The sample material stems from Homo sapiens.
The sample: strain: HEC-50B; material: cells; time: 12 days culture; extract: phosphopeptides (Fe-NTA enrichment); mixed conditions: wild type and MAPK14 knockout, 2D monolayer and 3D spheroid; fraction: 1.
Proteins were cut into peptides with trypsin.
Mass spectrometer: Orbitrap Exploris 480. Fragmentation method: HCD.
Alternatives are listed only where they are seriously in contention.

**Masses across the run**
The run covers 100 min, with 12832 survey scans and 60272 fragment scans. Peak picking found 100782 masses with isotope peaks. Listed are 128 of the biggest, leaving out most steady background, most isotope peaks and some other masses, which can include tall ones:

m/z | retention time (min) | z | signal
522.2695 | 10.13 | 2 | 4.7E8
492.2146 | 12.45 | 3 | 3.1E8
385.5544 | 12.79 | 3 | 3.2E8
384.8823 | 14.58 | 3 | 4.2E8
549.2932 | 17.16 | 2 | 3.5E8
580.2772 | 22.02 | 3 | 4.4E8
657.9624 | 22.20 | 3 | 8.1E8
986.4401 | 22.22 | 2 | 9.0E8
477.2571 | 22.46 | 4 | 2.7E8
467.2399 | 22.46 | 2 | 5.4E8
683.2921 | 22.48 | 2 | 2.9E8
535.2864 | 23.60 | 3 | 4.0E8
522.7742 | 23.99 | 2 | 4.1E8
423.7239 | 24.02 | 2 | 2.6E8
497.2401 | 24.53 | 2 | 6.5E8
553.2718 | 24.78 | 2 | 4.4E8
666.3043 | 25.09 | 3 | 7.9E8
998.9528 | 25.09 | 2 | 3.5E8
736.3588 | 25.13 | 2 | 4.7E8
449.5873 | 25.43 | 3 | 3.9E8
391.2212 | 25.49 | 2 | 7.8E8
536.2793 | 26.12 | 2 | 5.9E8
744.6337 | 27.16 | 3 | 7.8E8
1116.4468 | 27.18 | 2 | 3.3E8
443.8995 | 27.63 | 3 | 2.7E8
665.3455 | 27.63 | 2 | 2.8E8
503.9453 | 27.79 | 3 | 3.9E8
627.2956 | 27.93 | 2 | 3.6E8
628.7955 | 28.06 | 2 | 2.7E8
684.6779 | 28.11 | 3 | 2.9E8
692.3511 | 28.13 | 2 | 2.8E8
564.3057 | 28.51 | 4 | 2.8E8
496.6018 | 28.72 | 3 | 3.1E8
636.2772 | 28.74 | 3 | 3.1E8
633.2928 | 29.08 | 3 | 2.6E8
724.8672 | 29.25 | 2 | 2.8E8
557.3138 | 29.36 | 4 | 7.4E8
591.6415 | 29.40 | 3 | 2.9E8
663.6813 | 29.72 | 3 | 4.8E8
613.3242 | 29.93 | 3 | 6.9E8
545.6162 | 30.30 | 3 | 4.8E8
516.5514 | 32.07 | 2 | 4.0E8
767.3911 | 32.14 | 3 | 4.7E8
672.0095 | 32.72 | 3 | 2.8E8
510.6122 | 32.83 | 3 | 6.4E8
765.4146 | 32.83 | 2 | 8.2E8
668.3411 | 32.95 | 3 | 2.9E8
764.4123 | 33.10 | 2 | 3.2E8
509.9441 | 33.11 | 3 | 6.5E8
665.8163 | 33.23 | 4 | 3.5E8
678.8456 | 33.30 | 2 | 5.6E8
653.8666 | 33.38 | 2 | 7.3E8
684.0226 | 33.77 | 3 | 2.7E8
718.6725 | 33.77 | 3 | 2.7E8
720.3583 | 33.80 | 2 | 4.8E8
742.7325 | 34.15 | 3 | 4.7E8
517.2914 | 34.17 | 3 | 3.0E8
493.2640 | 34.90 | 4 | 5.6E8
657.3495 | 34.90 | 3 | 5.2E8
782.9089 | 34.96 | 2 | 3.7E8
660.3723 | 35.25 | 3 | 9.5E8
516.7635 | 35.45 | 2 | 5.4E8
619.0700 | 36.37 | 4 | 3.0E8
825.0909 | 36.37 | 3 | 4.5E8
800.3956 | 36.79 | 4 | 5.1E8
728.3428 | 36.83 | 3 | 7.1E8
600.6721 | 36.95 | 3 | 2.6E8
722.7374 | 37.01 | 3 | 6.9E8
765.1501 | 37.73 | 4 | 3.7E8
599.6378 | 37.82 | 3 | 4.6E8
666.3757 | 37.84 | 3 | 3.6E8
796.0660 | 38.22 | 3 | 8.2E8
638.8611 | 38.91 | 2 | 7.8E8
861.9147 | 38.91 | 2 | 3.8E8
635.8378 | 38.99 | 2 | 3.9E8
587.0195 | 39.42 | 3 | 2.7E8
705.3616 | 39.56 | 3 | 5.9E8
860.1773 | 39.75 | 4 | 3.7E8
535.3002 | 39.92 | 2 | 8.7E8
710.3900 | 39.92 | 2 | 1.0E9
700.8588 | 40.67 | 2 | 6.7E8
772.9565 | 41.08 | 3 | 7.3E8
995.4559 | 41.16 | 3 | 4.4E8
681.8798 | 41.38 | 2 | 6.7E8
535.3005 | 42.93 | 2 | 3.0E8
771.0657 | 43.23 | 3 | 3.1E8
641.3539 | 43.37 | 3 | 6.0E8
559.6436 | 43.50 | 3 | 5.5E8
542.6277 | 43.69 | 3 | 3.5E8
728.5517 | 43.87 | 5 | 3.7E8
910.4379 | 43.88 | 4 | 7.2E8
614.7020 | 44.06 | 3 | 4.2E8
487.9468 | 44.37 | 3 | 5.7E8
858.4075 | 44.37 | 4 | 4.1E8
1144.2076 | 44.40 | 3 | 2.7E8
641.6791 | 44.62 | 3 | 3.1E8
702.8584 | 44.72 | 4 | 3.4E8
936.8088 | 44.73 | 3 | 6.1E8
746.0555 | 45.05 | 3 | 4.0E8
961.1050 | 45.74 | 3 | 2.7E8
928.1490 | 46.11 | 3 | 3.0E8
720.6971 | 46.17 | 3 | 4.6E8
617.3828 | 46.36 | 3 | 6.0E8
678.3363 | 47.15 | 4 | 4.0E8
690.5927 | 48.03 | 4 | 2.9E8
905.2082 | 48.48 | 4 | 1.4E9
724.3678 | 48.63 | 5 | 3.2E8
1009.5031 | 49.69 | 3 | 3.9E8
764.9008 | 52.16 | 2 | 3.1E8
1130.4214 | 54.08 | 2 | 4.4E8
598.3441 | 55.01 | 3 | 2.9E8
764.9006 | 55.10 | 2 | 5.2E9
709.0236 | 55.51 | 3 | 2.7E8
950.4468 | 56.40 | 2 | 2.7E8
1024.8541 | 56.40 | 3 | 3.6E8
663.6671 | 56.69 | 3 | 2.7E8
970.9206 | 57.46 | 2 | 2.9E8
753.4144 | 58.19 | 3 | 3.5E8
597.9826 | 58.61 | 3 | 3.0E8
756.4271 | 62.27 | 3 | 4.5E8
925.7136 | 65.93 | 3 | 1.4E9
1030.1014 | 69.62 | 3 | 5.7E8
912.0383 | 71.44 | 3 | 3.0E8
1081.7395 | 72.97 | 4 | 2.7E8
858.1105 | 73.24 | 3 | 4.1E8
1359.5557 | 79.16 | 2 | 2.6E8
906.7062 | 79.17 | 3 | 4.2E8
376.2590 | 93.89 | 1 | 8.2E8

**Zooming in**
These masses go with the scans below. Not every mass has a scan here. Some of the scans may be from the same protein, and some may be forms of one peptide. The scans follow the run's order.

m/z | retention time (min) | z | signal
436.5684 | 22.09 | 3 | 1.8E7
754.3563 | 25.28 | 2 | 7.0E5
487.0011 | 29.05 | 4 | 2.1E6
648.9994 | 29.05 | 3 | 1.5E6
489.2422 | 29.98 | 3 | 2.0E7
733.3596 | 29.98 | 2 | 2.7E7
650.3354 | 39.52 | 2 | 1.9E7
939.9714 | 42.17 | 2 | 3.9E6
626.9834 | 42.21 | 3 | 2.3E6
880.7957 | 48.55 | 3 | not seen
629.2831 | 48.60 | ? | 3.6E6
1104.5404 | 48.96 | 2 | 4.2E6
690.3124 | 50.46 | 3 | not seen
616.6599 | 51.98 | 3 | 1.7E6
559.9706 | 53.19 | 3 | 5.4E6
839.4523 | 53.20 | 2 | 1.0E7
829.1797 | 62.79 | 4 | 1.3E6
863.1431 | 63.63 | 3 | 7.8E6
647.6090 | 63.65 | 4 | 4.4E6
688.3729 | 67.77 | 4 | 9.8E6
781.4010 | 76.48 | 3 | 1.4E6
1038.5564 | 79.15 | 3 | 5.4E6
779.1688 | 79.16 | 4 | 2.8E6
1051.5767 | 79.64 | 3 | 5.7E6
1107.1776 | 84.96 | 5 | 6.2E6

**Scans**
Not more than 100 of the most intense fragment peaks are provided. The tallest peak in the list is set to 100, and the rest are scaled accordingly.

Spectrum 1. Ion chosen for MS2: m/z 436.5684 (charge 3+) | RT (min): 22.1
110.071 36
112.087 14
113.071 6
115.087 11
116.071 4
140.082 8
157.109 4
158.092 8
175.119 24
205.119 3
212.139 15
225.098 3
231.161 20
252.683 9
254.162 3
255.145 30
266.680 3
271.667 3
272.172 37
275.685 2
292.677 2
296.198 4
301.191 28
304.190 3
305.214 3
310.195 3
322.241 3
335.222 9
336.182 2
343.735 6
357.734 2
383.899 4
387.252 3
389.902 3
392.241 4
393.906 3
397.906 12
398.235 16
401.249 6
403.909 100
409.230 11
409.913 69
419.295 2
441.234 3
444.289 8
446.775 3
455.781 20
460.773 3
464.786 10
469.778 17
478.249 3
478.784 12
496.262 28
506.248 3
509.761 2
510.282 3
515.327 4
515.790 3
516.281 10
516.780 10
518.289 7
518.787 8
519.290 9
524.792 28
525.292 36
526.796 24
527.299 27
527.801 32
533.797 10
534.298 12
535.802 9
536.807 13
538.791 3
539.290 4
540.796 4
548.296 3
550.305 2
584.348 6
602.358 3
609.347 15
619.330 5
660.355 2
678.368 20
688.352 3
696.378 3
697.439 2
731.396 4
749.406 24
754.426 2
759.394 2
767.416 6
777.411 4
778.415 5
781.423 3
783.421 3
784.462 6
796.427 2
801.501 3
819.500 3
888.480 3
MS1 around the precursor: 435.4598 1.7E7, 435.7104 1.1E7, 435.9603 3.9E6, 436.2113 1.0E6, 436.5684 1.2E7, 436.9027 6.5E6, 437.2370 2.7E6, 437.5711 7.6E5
Candidate: [TMTpro]-RAS[Phospho]LSHPR
Match probability: 99%
Source protein: Progranulin (GRN, P28799)
Interpreted peaks: y1 (175.119); y2 (272.172); y3 (409.230); y3++ (205.119); y4 (496.262); y5 (609.347); b1++ (231.161); b2++ (266.680); y1-H2O (157.109); y1-NH3 (158.092); y2-H2O (254.162); y2-NH3 (255.145); y4-H2O (478.249); y6-H3PO4 (678.368); y7-H3PO4 (749.406); b2-NH3 (515.327); b3-H3PO4++ (301.191); b4-H3PO4++ (357.734); b5-H3PO4++ (401.249); b5-H2O++ (441.234); b6-H3PO4++ (469.778); b6-H2O++ (509.761); parent-H3PO4+++ (403.909); int SH (225.098); immonium H (110.071); immonium R-NH3 (112.087); whole tag (305.214)

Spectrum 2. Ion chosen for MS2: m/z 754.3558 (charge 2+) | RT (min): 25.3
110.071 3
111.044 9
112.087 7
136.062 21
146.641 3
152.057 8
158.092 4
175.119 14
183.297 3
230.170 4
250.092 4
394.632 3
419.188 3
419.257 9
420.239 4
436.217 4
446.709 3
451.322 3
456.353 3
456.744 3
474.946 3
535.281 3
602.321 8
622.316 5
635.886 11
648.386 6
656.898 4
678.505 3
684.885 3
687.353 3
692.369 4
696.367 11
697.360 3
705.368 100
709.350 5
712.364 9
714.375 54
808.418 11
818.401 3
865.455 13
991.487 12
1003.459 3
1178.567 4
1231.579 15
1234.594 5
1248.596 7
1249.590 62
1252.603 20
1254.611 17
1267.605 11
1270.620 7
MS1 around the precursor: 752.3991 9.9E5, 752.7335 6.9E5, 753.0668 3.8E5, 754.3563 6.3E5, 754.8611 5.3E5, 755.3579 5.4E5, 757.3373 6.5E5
Candidate: [TMTpro]-NGGS[Phospho]VSSVSSSR
Match probability: 99%
Source protein: Inactive rhomboid protein 2 (RHBDF2, Q6PJF5)
Interpreted peaks: y1 (175.119); y4 (436.217); y5 (535.281); y6 (622.316); y7 (709.350); y8 (808.418); b1 (419.257); y1-NH3 (158.092); y4-NH3 (419.188); y11-H3PO4 (991.487); b4-H3PO4 (602.321); parent-H3PO4++ (705.368); immonium R-NH3 (112.087)

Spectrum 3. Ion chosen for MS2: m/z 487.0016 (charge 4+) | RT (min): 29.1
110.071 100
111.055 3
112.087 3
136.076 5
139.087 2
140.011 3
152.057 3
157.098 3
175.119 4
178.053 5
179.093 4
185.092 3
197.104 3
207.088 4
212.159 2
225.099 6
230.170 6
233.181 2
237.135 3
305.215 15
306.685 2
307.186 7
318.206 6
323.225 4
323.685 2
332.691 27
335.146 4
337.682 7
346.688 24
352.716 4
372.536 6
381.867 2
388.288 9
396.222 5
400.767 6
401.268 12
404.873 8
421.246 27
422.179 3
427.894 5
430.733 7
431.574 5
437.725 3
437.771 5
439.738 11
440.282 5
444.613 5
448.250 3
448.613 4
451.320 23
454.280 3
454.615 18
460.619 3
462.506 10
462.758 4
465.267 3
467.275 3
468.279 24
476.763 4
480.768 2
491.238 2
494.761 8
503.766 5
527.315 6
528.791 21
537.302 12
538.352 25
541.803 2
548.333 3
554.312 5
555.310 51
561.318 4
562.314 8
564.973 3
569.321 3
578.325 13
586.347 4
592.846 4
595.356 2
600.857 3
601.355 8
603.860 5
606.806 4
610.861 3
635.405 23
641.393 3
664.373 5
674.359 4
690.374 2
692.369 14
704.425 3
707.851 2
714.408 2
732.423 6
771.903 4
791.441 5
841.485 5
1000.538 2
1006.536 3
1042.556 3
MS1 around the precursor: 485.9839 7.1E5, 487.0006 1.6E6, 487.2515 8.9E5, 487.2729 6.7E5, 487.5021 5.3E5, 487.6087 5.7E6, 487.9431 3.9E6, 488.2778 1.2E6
Candidate: [TMTpro]-YSHVSQHS[Phospho]PSK[TMTpro]
Match probability: 99%
Source protein: Protein RRP5 homolog (PDCD11, Q14690)
Interpreted peaks: y1 (451.320); y2 (538.352); y3 (635.405); y3++ (318.206); b1 (468.279); b2 (555.310); b3 (692.369); b3++ (346.688); b4 (791.441); b4++ (396.222); b5++ (439.738); b6 (1006.536); b6++ (503.766); b7+++ (381.867); y4-H3PO4 (704.425); y4-H3PO4++ (352.716); y5-H3PO4 (841.485); y5-H3PO4++ (421.246); y7-H3PO4++ (528.791); y8-H3PO4++ (578.325); y10-H3PO4++ (690.374); b2-H2O (537.302); b3-H2O (674.359); b3-H2O++ (337.682); b5-H2O++ (430.733); b6-H2O++ (494.761); b8-H3PO4++ (606.806); a1 (440.282); a2 (527.315); a3 (664.373); parent-H3PO4++++ (462.506); int PS-CO (157.098); int PS (185.092); int SH-CO (197.104); int SH-H2O (207.088); int SH (225.099); int HV (237.135); immonium H (110.071); immonium Y (136.076); whole tag (305.215); parent-H3PO4++++ 13C (462.758)

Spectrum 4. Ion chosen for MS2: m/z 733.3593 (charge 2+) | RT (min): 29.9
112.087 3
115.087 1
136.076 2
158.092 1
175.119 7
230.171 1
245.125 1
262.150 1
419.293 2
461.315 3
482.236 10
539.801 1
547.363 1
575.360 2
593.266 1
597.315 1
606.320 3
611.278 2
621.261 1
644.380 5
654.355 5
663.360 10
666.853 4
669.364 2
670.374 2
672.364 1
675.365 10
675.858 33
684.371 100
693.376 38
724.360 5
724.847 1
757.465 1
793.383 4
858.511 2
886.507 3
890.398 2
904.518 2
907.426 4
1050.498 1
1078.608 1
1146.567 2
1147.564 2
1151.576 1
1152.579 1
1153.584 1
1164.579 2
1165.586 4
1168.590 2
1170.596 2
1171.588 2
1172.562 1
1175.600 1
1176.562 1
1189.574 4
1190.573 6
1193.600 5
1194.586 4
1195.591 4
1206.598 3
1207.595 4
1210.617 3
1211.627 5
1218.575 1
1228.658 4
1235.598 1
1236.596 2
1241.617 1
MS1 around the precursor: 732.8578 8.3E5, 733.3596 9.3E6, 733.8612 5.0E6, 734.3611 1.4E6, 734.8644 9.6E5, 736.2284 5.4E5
Candidate: [TMTpro]-RNS[Phospho]LEGYSR
Match probability: 99%
Source protein: Putative RNA-binding protein 15B (RBM15B, Q8NDT2)
Interpreted peaks: y1 (175.119); y2 (262.150); y4 (482.236); y5 (611.278); y6 (724.360); b1 (461.315); b2 (575.360); y1-NH3 (158.092); y2-NH3 (245.125); y5-H2O (593.266); y7-H3PO4 (793.383); y8-H3PO4 (907.426); b3-H3PO4 (644.380); b4-H3PO4 (757.465); b5-H3PO4 (886.507); b8-H3PO4++ (597.315); a2 (547.363); parent-H3PO4++ (684.371); parent-NH3++ (724.847); immonium R-NH3 (112.087); immonium Y (136.076)

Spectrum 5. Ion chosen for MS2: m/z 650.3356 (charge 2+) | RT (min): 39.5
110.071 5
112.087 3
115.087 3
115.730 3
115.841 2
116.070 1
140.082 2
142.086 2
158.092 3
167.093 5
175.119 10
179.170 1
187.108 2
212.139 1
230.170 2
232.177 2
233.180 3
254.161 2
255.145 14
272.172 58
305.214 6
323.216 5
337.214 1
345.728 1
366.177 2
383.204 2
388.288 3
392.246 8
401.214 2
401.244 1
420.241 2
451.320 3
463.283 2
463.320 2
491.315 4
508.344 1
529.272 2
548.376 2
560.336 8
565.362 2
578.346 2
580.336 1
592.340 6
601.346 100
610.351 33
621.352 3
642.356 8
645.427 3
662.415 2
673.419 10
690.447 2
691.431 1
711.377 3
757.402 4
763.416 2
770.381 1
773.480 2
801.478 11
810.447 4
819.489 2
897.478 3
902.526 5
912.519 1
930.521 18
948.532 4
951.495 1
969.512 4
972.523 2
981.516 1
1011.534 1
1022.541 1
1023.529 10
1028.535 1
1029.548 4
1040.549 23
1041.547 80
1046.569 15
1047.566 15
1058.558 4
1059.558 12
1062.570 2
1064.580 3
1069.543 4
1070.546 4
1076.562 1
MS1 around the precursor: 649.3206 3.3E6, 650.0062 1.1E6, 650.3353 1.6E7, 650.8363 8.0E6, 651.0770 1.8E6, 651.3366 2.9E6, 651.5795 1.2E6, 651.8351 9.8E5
Candidate: [TMTpro]-SVS[Phospho]LQEPR
Match probability: 99%
Source protein: Inactive rhomboid protein 2 (RHBDF2, Q6PJF5)
Interpreted peaks: y1 (175.119); y2 (272.172); y3 (401.214); y4 (529.272); y5 (642.356); b1 (392.246); b2 (491.315); y1-NH3 (158.092); y2-H2O (254.161); y2-NH3 (255.145); y3-H2O (383.204); y6-H3PO4 (711.377); y7-H3PO4 (810.447); b3-H3PO4 (560.336); b4-H3PO4 (673.419); b5-H3PO4 (801.478); b6-H3PO4 (930.521); a2 (463.320); parent-H3PO4++ (601.346); immonium R-NH3 (112.087); whole tag (305.214)

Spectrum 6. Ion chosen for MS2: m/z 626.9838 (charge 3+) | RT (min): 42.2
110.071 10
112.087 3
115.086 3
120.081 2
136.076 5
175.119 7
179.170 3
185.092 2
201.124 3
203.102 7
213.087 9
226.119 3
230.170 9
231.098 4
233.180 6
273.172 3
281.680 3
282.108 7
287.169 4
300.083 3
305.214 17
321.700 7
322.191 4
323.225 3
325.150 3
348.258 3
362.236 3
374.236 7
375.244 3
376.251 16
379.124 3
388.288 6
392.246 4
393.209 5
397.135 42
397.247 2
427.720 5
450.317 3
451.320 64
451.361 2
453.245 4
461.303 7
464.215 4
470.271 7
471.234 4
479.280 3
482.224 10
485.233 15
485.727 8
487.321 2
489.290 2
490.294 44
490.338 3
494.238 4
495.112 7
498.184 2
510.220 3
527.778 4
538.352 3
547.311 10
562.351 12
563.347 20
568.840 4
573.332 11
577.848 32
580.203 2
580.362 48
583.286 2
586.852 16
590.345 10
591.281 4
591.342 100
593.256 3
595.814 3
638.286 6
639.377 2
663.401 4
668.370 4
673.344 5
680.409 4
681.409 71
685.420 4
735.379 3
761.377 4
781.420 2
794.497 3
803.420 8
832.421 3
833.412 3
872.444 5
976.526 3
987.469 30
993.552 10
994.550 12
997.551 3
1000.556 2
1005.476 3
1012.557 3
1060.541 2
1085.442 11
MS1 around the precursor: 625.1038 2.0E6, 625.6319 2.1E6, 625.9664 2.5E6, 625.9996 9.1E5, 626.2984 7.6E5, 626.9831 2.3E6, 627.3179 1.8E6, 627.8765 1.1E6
Candidate: [TMTpro]-ANTPDS[Phospho]DITEK[TMTpro]
Match probability: 99%
Source protein: SWI/SNF-related matrix-associated actin-dependent regulator of chromatin subfamily A containing DEAD/H box 1 (SMARCAD1, Q9H4L7)
Interpreted peaks: y1 (451.320); y2 (580.362); y3 (681.409); y4 (794.497); b1 (376.251); b2 (490.294); b3 (591.342); b5 (803.420); b7 (1085.442); y2-H2O (562.351); y2-H2O++ (281.680); y3-H2O (663.401); y8-H3PO4++ (595.814); b3-H2O (573.332); b6-H3PO4 (872.444); b7-H3PO4 (987.469); a1 (348.258); a3 (563.347); int PD-CO (185.092); int TE-CO (203.102); int PD (213.087); int TE (231.098); int PDS[Phospho]D (495.112); whole tag (305.214)

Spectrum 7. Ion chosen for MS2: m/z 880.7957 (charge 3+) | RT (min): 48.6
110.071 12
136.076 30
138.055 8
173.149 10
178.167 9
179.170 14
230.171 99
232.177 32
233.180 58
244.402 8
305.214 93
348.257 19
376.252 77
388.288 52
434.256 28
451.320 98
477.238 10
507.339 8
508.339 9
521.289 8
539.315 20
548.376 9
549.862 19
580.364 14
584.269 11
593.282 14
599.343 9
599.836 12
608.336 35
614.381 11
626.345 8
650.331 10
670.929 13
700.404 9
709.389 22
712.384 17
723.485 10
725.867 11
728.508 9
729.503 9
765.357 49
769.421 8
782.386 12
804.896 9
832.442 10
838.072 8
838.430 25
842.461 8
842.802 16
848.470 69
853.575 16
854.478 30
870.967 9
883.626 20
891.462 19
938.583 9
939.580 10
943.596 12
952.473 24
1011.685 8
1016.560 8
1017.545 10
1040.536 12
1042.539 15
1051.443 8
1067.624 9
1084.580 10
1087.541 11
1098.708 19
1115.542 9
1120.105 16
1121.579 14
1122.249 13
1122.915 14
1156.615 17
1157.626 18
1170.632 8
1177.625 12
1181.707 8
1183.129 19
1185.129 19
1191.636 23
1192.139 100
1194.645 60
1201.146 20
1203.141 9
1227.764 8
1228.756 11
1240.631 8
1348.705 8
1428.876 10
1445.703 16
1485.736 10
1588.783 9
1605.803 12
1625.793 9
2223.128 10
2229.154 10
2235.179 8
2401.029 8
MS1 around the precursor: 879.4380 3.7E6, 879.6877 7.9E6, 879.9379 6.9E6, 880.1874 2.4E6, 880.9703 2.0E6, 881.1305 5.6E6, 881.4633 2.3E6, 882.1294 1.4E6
Candidate: [TMTpro]-AYST[Phospho]ENYSLESQK[TMTpro]K[TMTpro]
Match probability: 85%
Other contenders: [TMTpro]-AYS[Phospho]TENYSLESQK[TMTpro]K[TMTpro], 15%
Too few site-determining ions to place the modification firmly.
Source protein: FYVE, RhoGEF and PH domain-containing protein 6 (FGD6, Q6ZV73)
Interpreted peaks (top candidate): y1 (451.320); y2 (883.626); y3 (1011.685); y4 (1098.708); y4++ (549.862); y5 (1227.764); y5++ (614.381); y6++ (670.929); b1 (376.252); b2 (539.315); b3 (626.345); y12-H2O++ (1042.539); b3-H2O (608.336); b4-H3PO4 (709.389); b5-H3PO4 (838.430); b6-H3PO4 (952.473); b7-H3PO4 (1115.542); a1 (348.257); immonium Y (136.076); whole tag (305.214); y5 13C (1228.756)

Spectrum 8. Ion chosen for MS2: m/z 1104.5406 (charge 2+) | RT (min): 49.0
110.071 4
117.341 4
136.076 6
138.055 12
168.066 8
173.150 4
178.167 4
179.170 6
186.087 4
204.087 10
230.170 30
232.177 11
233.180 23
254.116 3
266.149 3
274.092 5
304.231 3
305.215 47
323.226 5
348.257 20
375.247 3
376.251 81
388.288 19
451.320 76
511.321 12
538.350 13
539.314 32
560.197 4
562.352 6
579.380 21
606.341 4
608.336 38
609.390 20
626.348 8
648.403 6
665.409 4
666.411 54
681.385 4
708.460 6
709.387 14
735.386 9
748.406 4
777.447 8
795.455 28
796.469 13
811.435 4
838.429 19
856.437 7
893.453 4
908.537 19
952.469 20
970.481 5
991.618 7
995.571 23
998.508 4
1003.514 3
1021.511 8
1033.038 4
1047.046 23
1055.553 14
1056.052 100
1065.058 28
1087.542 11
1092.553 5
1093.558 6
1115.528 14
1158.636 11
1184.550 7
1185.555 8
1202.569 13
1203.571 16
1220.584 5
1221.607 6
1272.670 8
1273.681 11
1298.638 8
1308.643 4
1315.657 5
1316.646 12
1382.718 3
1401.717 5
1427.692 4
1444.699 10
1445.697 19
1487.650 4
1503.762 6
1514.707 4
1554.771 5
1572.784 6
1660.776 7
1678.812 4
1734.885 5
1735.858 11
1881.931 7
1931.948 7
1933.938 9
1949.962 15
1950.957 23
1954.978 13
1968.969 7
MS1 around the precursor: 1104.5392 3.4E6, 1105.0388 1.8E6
Relative to scan 7, this peptide measures about 432.30 Da lighter. The peaks in common include that scan's b1, b2, b3 and y1. Shifted by that mass: that scan's y3 to 579.380 (y2 here), y4 to 666.411 (y3 here), y5 to 795.455 (y4 here).
Candidate: [TMTpro]-AYST[Phospho]ENYSLESQK[TMTpro]
Match probability: 80%
Other contenders: [TMTpro]-AYS[Phospho]TENYSLESQK[TMTpro], 20%
Too few site-determining ions to place the modification firmly.
Source protein: FYVE, RhoGEF and PH domain-containing protein 6 (FGD6, Q6ZV73)
Interpreted peaks (top candidate): y1 (451.320); y2 (579.380); y3 (666.411); y4 (795.455); y5 (908.537); y6 (995.571); y7 (1158.636); y8 (1272.670); y9 (1401.717); b1 (376.251); b2 (539.314); b3 (626.348); y2-NH3 (562.352); y3-H2O (648.403); y4-H2O (777.447); b3-H2O (608.336); b4-H3PO4 (709.387); b5-H3PO4 (838.429); b6-H3PO4 (952.469); b7-H3PO4 (1115.528); b8-H3PO4 (1202.569); b9-H3PO4 (1315.657); b10-H3PO4 (1444.699); a1 (348.257); a2 (511.321); parent-H3PO4++ (1055.553); immonium Y (136.076); whole tag (305.215); b8-H3PO4 13C (1203.571); y8 13C (1273.681)

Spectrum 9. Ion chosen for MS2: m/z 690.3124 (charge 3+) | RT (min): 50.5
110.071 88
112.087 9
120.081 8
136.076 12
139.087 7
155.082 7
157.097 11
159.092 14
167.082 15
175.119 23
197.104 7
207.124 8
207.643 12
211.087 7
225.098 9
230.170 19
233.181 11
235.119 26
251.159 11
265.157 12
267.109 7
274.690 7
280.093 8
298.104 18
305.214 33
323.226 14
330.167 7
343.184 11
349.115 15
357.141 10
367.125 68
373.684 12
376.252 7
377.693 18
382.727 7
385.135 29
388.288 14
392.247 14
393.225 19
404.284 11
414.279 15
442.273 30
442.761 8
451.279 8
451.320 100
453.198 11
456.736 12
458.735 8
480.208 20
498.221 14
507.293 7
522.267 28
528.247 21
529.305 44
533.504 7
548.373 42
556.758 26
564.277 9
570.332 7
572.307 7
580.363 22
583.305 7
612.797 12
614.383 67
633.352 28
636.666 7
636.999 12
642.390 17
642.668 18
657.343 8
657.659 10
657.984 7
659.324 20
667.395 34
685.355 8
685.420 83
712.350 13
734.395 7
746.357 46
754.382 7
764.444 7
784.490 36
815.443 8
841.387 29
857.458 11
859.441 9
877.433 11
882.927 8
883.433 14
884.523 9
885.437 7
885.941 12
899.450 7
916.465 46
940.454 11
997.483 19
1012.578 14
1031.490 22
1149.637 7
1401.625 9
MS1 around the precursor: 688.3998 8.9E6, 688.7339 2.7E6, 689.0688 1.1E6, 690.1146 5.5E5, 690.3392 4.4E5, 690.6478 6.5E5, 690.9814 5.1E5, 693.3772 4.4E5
Candidate: [TMTpro]-HQDS[Phospho]WN[Deamidated]GLSHEAFR
Match probability: 90%
Source protein: Stress-70 protein, mitochondrial (HSPA9, P38646)
Interpreted peaks: y1 (175.119); y3 (393.225); y4 (522.267); y5 (659.324); y5++ (330.167); y6 (746.357); y6++ (373.684); y7 (859.441); y8 (916.465); y8++ (458.735); y9 (1031.490); b1 (442.273); b2 (570.332); b3 (685.355); b3++ (343.184); y12-H3PO4 (1401.625); b4-H3PO4 (754.382); b4-H3PO4++ (377.693); b5-H3PO4 (940.454); b6-H3PO4++ (528.247); b7-H3PO4++ (556.758); a1 (414.279); parent-H3PO4+++ (657.659); immonium H (110.071); immonium R-NH3 (112.087); immonium F (120.081); immonium W (159.092); whole tag (305.214)

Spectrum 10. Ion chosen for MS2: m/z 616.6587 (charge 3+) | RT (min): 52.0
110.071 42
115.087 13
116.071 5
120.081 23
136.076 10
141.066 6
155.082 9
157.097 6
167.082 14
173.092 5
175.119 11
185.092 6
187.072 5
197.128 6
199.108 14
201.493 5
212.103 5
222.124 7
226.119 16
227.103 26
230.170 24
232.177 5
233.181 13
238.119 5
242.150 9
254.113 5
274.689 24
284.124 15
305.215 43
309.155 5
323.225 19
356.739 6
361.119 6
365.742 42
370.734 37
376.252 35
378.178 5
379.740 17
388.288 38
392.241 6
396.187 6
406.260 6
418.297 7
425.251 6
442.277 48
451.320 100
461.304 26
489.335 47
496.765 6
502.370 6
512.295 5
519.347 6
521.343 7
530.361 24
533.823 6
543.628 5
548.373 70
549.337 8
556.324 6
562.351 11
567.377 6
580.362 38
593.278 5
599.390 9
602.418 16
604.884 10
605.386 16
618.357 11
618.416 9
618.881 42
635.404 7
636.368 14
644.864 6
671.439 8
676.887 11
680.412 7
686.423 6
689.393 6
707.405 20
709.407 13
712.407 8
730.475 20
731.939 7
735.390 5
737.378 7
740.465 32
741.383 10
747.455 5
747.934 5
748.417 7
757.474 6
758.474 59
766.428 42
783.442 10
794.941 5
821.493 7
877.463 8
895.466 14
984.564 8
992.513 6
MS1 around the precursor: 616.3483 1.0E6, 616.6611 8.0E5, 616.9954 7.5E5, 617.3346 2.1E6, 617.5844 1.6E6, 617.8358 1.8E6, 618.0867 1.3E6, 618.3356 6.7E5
Candidate: [TMTpro]-ALLS[Phospho]SPEGEEK[TMTpro]
Match probability: 50%
Other contenders: [TMTpro]-ALLSS[Phospho]PEGEEK[TMTpro], 45%
Too few site-determining ions to place the modification firmly.
Source protein: E3 ubiquitin-protein ligase MYCBP2 (MYCBP2, O75592)
Interpreted peaks (top candidate): y1 (451.320); y2 (580.362); y3 (709.407); y4 (766.428); y5 (895.466); y6 (992.513); y6++ (496.765); b1 (376.252); b2 (489.335); b3 (602.418); y2-H2O (562.351); y4-H2O (748.417); y5-H2O (877.463); b4-H3PO4 (671.439); b5-H3PO4 (758.474); b7-H3PO4 (984.564); int PEG (284.124); whole tag (305.215)

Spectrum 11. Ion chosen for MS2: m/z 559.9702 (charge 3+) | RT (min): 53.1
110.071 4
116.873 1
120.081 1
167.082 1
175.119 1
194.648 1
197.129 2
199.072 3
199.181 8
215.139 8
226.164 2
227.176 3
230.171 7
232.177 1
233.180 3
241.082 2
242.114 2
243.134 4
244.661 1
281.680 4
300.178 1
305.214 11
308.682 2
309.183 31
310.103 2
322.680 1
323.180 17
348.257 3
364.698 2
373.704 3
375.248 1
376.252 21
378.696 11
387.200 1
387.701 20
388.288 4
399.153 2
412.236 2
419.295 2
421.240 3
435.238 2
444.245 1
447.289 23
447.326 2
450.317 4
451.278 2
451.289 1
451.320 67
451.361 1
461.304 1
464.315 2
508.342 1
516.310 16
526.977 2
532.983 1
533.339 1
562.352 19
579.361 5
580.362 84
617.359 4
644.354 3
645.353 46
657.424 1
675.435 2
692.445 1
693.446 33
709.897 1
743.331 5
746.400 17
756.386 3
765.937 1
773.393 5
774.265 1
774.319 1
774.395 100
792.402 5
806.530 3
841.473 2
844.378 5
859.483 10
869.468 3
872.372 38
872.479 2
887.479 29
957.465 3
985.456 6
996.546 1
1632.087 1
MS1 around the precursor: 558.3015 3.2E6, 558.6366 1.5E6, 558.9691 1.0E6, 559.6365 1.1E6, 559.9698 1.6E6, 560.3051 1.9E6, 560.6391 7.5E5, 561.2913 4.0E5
Candidate: [TMTpro]-AAS[Phospho]EELLEK[TMTpro]
Match probability: 99%
Source protein: FYVE, RhoGEF and PH domain-containing protein 6 (FGD6, Q6ZV73)
Interpreted peaks: y1 (451.320); y1++ (226.164); y2 (580.362); y3 (693.446); y4 (806.530); b1 (376.252); b2 (447.289); b4 (743.331); b5 (872.372); b6 (985.456); y2-H2O (562.352); y2-H2O++ (281.680); y3-H2O (675.435); b3-H3PO4 (516.310); b4-H3PO4 (645.353); b5-H3PO4 (774.395); b6-H3PO4 (887.479); a1 (348.257); a2 (419.295); a5 (844.378); a6 (957.465); int LL-CO (199.181); int EL-CO (215.139); int LL (227.176); int EL (243.134); whole tag (305.214)

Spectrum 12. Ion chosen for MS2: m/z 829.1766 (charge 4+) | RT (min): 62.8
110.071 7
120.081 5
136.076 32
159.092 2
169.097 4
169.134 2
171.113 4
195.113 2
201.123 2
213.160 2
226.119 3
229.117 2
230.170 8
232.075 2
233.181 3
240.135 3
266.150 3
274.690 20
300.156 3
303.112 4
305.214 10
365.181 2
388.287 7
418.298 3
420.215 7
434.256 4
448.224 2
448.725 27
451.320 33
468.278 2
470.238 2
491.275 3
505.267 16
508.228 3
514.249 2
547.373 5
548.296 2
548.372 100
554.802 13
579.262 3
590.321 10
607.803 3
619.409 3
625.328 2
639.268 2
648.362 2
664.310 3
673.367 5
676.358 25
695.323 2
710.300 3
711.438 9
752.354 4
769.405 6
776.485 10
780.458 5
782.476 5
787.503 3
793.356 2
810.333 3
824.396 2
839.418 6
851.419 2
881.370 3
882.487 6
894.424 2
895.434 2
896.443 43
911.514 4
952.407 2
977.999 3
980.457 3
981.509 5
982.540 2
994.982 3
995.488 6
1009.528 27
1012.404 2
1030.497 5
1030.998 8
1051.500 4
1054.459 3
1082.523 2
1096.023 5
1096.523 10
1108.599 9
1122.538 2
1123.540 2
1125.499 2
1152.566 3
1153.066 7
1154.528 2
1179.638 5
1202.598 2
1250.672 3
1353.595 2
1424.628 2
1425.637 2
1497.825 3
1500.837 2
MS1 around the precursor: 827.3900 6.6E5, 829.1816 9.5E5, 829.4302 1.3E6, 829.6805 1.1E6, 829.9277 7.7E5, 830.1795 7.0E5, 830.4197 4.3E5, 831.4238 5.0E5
Candidate: [TMTpro]-EGGQYGLVAAC[Carbamidomethyl]AAGGQGHAMIVEAYPK[TMTpro]
Match probability: 99%
Source protein: Trifunctional enzyme subunit beta, mitochondrial (HADHB, P55084)
Interpreted peaks: y1 (451.320); y2 (548.372); y2++ (274.690); y3 (711.438); y4 (782.476); y5 (911.514); b1 (434.256); b2 (491.275); b3 (548.296); b4 (676.358); b5 (839.418); b6 (896.443); b7 (1009.528); b8 (1108.599); b9 (1179.638); b10 (1250.672); b18++ (994.982); b19++ (1030.497); b20++ (1096.023); b21++ (1152.566); a4 (648.362); int GL (171.113); int VE-CO (201.123); int LV (213.160); int VE (229.117); int AC[Carbamidomethyl] (232.075); int VEA (300.156); int AAC[Carbamidomethyl] (303.112); immonium H (110.071); immonium Y (136.076); whole tag (305.214); b18++ 13C (995.488); b19++ 13C (1030.998); b20++ 13C (1096.523); b21++ 13C (1153.066)

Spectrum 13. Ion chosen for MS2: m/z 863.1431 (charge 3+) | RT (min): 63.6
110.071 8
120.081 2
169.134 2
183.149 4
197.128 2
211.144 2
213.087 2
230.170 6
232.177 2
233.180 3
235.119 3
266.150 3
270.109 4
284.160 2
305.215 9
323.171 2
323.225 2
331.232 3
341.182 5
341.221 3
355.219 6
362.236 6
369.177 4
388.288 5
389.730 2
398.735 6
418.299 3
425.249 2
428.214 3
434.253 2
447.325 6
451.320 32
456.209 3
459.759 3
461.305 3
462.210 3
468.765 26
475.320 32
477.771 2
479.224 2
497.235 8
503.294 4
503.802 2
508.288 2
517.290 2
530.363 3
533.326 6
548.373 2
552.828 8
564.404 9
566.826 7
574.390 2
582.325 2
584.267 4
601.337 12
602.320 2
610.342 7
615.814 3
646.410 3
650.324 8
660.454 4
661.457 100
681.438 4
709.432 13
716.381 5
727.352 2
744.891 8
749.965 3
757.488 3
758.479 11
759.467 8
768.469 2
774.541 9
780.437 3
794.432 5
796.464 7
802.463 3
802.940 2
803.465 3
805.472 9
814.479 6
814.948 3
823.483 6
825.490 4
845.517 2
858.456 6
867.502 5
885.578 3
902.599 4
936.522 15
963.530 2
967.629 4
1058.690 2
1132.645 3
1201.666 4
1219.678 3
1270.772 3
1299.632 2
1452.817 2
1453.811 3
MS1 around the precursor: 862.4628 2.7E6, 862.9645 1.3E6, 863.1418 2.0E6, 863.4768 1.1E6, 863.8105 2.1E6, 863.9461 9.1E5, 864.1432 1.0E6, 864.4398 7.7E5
Candidate: [TMTpro]-GIPHSAS[Phospho]PVSPDGVQIPLK[TMTpro]
Match probability: 99%
Source protein: Inactive rhomboid protein 2 (RHBDF2, Q6PJF5)
Interpreted peaks: y1 (451.320); y2 (564.404); y3 (661.457); y3++ (331.232); y4 (774.541); y5 (902.599); y7 (1058.690); y9 (1270.772); b1 (362.236); b2 (475.320); b4 (709.432); b4++ (355.219); b5 (796.464); b5++ (398.735); b6 (867.502); b6++ (434.253); b9++ (615.814); y5-NH3 (885.578); b5-H2O++ (389.730); b6-H2O++ (425.249); b7-H3PO4 (936.522); b7-H3PO4++ (468.765); b8-H3PO4++ (517.290); b9-H3PO4 (1132.645); b9-H3PO4++ (566.826); b10-H3PO4 (1219.678); b10-H2O (1299.632); b10-H3PO4++ (610.342); b10-H2O++ (650.324); b12-H3PO4++ (716.381); b13-H3PO4++ (744.891); b14-H3PO4++ (794.432); b15-H3PO4++ (858.456); b17-H3PO4++ (963.530); a2 (447.325); a4 (681.438); a5 (768.469); int PV-CO (169.134); int IP-CO (183.149); int PV (197.128); int IP (211.144); int PD (213.087); int PH (235.119); int PVS-H2O (266.150); int PDG (270.109); int PVS (284.160); int VQI (341.221); int PDGV (369.177); int PDGVQ (497.235); immonium H (110.071); whole tag (305.215)

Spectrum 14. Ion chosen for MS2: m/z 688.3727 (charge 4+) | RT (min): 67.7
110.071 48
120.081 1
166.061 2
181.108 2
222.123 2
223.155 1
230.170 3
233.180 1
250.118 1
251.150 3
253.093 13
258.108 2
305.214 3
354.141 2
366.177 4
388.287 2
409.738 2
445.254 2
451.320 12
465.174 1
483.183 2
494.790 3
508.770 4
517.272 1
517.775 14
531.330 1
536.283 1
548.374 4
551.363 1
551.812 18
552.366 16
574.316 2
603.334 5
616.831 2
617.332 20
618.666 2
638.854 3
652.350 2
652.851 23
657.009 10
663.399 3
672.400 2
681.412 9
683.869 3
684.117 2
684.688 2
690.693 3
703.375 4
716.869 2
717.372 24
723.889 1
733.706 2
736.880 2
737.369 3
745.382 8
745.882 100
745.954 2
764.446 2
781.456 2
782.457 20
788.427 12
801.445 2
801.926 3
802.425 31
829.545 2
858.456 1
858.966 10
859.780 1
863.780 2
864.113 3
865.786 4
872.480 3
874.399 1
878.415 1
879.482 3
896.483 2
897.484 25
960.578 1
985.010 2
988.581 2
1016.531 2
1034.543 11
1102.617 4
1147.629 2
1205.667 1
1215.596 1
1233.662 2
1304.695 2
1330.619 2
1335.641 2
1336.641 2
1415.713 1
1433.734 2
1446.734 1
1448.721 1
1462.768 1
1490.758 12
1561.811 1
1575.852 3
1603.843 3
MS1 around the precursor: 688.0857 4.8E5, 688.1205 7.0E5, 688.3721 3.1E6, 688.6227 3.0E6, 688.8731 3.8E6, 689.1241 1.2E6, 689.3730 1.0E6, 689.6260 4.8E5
Candidate: [TMTpro]-ERVEAVNMAEGIIHDTETK[TMTpro]
Match probability: 98%
Source protein: Stress-70 protein, mitochondrial (HSPA9, P38646)
Interpreted peaks: y1 (451.320); y2 (552.366); y3 (681.412); y4 (782.457); y5 (897.484); y6 (1034.543); y6++ (517.775); y7 (1147.629); y7++ (574.316); y10++ (723.889); b4++ (409.738); b5++ (445.254); b6 (988.581); b6++ (494.790); b7 (1102.617); b7++ (551.812); b8 (1233.662); b8++ (617.332); b9 (1304.695); b9++ (652.851); b10 (1433.734); b10++ (717.372); b11 (1490.758); b11++ (745.882); b12 (1603.843); b12++ (802.425); b13++ (858.966); b14+++ (618.666); b15++ (985.010); b15+++ (657.009); b16+++ (690.693); b17+++ (733.706); y3-H2O (663.399); y4-H2O (764.446); y6-H2O (1016.531); y6-H2O++ (508.770); b3-NH3 (672.400); b4-NH3 (801.445); b5-NH3 (872.480); b11-H2O++ (736.880); b11-NH3++ (737.369); a6 (960.578); a8 (1205.667); a11 (1462.768); a12 (1575.852); parent-H2O++++ (683.869); parent-NH3++++ (684.117); int IH-CO (223.155); int IH (251.150); int HD (253.093); int AEG (258.108); int HDT (354.141); int IHD (366.177); int HDTE (483.183); immonium H (110.071); whole tag (305.214)

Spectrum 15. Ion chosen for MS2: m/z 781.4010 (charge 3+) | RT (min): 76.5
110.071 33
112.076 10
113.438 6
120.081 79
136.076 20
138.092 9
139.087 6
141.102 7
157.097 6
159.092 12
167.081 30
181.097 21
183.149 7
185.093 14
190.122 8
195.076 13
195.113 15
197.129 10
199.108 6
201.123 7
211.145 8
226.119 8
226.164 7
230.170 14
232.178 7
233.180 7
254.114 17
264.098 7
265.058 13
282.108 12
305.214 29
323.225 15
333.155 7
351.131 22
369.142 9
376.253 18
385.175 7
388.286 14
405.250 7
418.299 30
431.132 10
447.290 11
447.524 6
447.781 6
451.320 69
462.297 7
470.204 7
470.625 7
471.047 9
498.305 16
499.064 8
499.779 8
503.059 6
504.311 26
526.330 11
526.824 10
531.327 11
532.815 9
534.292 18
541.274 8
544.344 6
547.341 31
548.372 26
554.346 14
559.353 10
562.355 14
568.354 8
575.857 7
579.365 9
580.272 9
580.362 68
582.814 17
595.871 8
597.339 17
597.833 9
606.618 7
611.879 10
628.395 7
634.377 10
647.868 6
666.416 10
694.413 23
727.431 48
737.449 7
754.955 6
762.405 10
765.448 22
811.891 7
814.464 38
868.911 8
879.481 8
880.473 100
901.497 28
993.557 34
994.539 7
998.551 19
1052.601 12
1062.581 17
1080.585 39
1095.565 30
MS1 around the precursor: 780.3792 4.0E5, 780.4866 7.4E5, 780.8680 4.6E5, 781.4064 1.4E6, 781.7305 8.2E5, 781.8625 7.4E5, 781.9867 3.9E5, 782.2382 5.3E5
Candidate: [TMTpro]-IEFADLSPS[Phospho]PSSFEK[TMTpro]
Match probability: 98%
Source protein: FYVE, RhoGEF and PH domain-containing protein 6 (FGD6, Q6ZV73)
Interpreted peaks: y1 (451.320); y1++ (226.164); y2 (580.362); y3 (727.431); y4 (814.464); y5 (901.497); y6 (998.551); y6++ (499.779); b1 (418.299); b2 (547.341); b3 (694.413); b4 (765.448); b5 (880.473); b6 (993.557); b7 (1080.585); y2-H2O (562.355); y7-H3PO4++ (534.292); y8-H3PO4++ (582.814); b7-H2O (1062.581); a3 (666.416); a4 (737.449); a7 (1052.601); int SP-CO (157.097); int SP-H2O (167.081); int SP (185.093); int LS (201.123); int PS[Phospho] (265.058); immonium F (120.081); whole tag (305.214)

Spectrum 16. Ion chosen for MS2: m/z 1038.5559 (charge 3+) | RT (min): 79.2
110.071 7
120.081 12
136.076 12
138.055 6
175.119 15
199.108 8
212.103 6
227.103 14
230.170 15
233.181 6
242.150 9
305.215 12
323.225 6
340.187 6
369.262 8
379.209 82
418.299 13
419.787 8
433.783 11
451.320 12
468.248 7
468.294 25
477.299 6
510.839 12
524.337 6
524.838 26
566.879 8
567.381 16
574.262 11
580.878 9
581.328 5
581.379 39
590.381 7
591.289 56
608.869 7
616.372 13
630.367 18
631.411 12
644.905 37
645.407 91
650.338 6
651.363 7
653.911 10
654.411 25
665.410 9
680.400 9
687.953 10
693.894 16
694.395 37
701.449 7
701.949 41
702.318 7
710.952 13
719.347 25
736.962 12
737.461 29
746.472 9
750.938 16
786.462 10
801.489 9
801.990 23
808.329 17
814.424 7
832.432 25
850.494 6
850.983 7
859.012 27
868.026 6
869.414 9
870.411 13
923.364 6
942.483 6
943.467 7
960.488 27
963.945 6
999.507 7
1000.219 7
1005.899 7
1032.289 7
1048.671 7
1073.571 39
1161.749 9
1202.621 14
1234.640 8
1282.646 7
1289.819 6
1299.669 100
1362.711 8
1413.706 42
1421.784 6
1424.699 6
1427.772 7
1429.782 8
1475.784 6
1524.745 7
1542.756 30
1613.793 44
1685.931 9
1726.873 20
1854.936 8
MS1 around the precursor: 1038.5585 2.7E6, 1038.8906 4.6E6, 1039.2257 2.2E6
Candidate: [TMTpro]-K[TMTpro]ES[Phospho]LLQIAENPELQLQPDGFR
Match probability: 99%
Source protein: Kelch domain-containing protein 7A (KLHDC7A, Q5VTJ3)
Interpreted peaks: y1 (175.119); y3 (379.209); y5 (591.289); y6 (719.347); y7 (832.432); y8 (960.488); y9 (1073.571); y10 (1202.621); y11 (1299.669); y11++ (650.338); y12 (1413.706); y13 (1542.756); y14 (1613.793); y15 (1726.873); y16 (1854.936); b1++ (369.262); b2++ (433.783); b5++ (630.367); b6++ (694.395); b7++ (750.938); b8++ (786.462); b9++ (850.983); y5-NH3 (574.262); y6-NH3 (702.318); y7-H2O (814.424); y8-H2O (942.483); y8-NH3 (943.467); y11-NH3 (1282.646); y13-H2O (1524.745); b3-H3PO4++ (468.294); b4-H3PO4 (1048.671); b4-H3PO4++ (524.838); b5-H3PO4 (1161.749); b5-H3PO4++ (581.379); b6-H3PO4 (1289.819); b6-H3PO4++ (645.407); b7-H3PO4++ (701.949); b8-H3PO4++ (737.461); b9-H3PO4++ (801.990); b10-H3PO4++ (859.012); parent-H3PO4+++ (1005.899); int PE-CO (199.108); int NP (212.103); int PE (227.103); int LQ (242.150); int PEL (340.187); int PELQ (468.248); int PELQL (581.328); immonium F (120.081); whole tag (305.215)

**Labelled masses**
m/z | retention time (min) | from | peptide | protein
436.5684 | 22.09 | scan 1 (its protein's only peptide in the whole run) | [TMTpro]-RAS[Phospho]LSHPR | GRN (rests on one peptide)
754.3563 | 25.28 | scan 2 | [TMTpro]-NGGS[Phospho]VSSVSSSR | RHBDF2
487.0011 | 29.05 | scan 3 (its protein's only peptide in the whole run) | [TMTpro]-YSHVSQHS[Phospho]PSK[TMTpro] | PDCD11 (rests on one peptide)
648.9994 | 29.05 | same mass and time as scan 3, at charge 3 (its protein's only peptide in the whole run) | [TMTpro]-YSHVSQHS[Phospho]PSK[TMTpro] | PDCD11 (rests on one peptide)
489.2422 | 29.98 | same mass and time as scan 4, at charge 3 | [TMTpro]-RNS[Phospho]LEGYSR | RBM15B
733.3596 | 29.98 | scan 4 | [TMTpro]-RNS[Phospho]LEGYSR | RBM15B
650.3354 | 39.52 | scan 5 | [TMTpro]-SVS[Phospho]LQEPR | RHBDF2
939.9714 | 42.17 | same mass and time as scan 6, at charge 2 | [TMTpro]-ANTPDS[Phospho]DITEK[TMTpro] | SMARCAD1
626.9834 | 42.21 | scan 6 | [TMTpro]-ANTPDS[Phospho]DITEK[TMTpro] | SMARCAD1
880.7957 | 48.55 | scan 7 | [TMTpro]-AYST[Phospho]ENYSLESQK[TMTpro]K[TMTpro] (site uncertain) | FGD6
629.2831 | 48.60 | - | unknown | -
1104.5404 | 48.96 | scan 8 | [TMTpro]-AYST[Phospho]ENYSLESQK[TMTpro] (site uncertain) | FGD6
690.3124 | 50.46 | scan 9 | [TMTpro]-HQDS[Phospho]WN[Deamidated]GLSHEAFR | HSPA9
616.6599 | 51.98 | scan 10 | [TMTpro]-ALLS[Phospho]SPEGEEK[TMTpro] (site uncertain) | MYCBP2
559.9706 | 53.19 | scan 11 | [TMTpro]-AAS[Phospho]EELLEK[TMTpro] | FGD6
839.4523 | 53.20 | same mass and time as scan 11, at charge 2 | [TMTpro]-AAS[Phospho]EELLEK[TMTpro] | FGD6
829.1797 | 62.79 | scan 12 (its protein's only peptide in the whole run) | [TMTpro]-EGGQYGLVAAC[Carbamidomethyl]AAGGQGHAMIVEAYPK[TMTpro] | HADHB (rests on one peptide)
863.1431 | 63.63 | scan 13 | [TMTpro]-GIPHSAS[Phospho]PVSPDGVQIPLK[TMTpro] | RHBDF2
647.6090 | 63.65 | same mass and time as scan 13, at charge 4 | [TMTpro]-GIPHSAS[Phospho]PVSPDGVQIPLK[TMTpro] | RHBDF2
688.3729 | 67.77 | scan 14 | [TMTpro]-ERVEAVNMAEGIIHDTETK[TMTpro] | HSPA9
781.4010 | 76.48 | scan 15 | [TMTpro]-IEFADLSPS[Phospho]PSSFEK[TMTpro] | FGD6
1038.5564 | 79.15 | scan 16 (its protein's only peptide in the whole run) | [TMTpro]-K[TMTpro]ES[Phospho]LLQIAENPELQLQPDGFR | KLHDC7A (rests on one peptide)
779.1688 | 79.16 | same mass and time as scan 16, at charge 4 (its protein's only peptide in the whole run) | [TMTpro]-K[TMTpro]ES[Phospho]LLQIAENPELQLQPDGFR | KLHDC7A (rests on one peptide)
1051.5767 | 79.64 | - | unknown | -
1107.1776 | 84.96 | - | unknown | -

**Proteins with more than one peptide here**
- Scans 2, 5 and 13: 3 peptides of Inactive rhomboid protein 2 (RHBDF2, Q6PJF5). These scans cover residues 7-18, 88-95 and 319-337 of its 856 residues.
- Scans 7, 8, 11 and 15: 4 peptides of FYVE, RhoGEF and PH domain-containing protein 6 (FGD6, Q6ZV73). These scans cover residues 220-234, 513-521 and 690-703 of its 1430 residues.
- Scans 9 and 14: 2 peptides of Stress-70 protein, mitochondrial (HSPA9, P38646). These scans cover residues 26-39 and 577-595 of its 679 residues.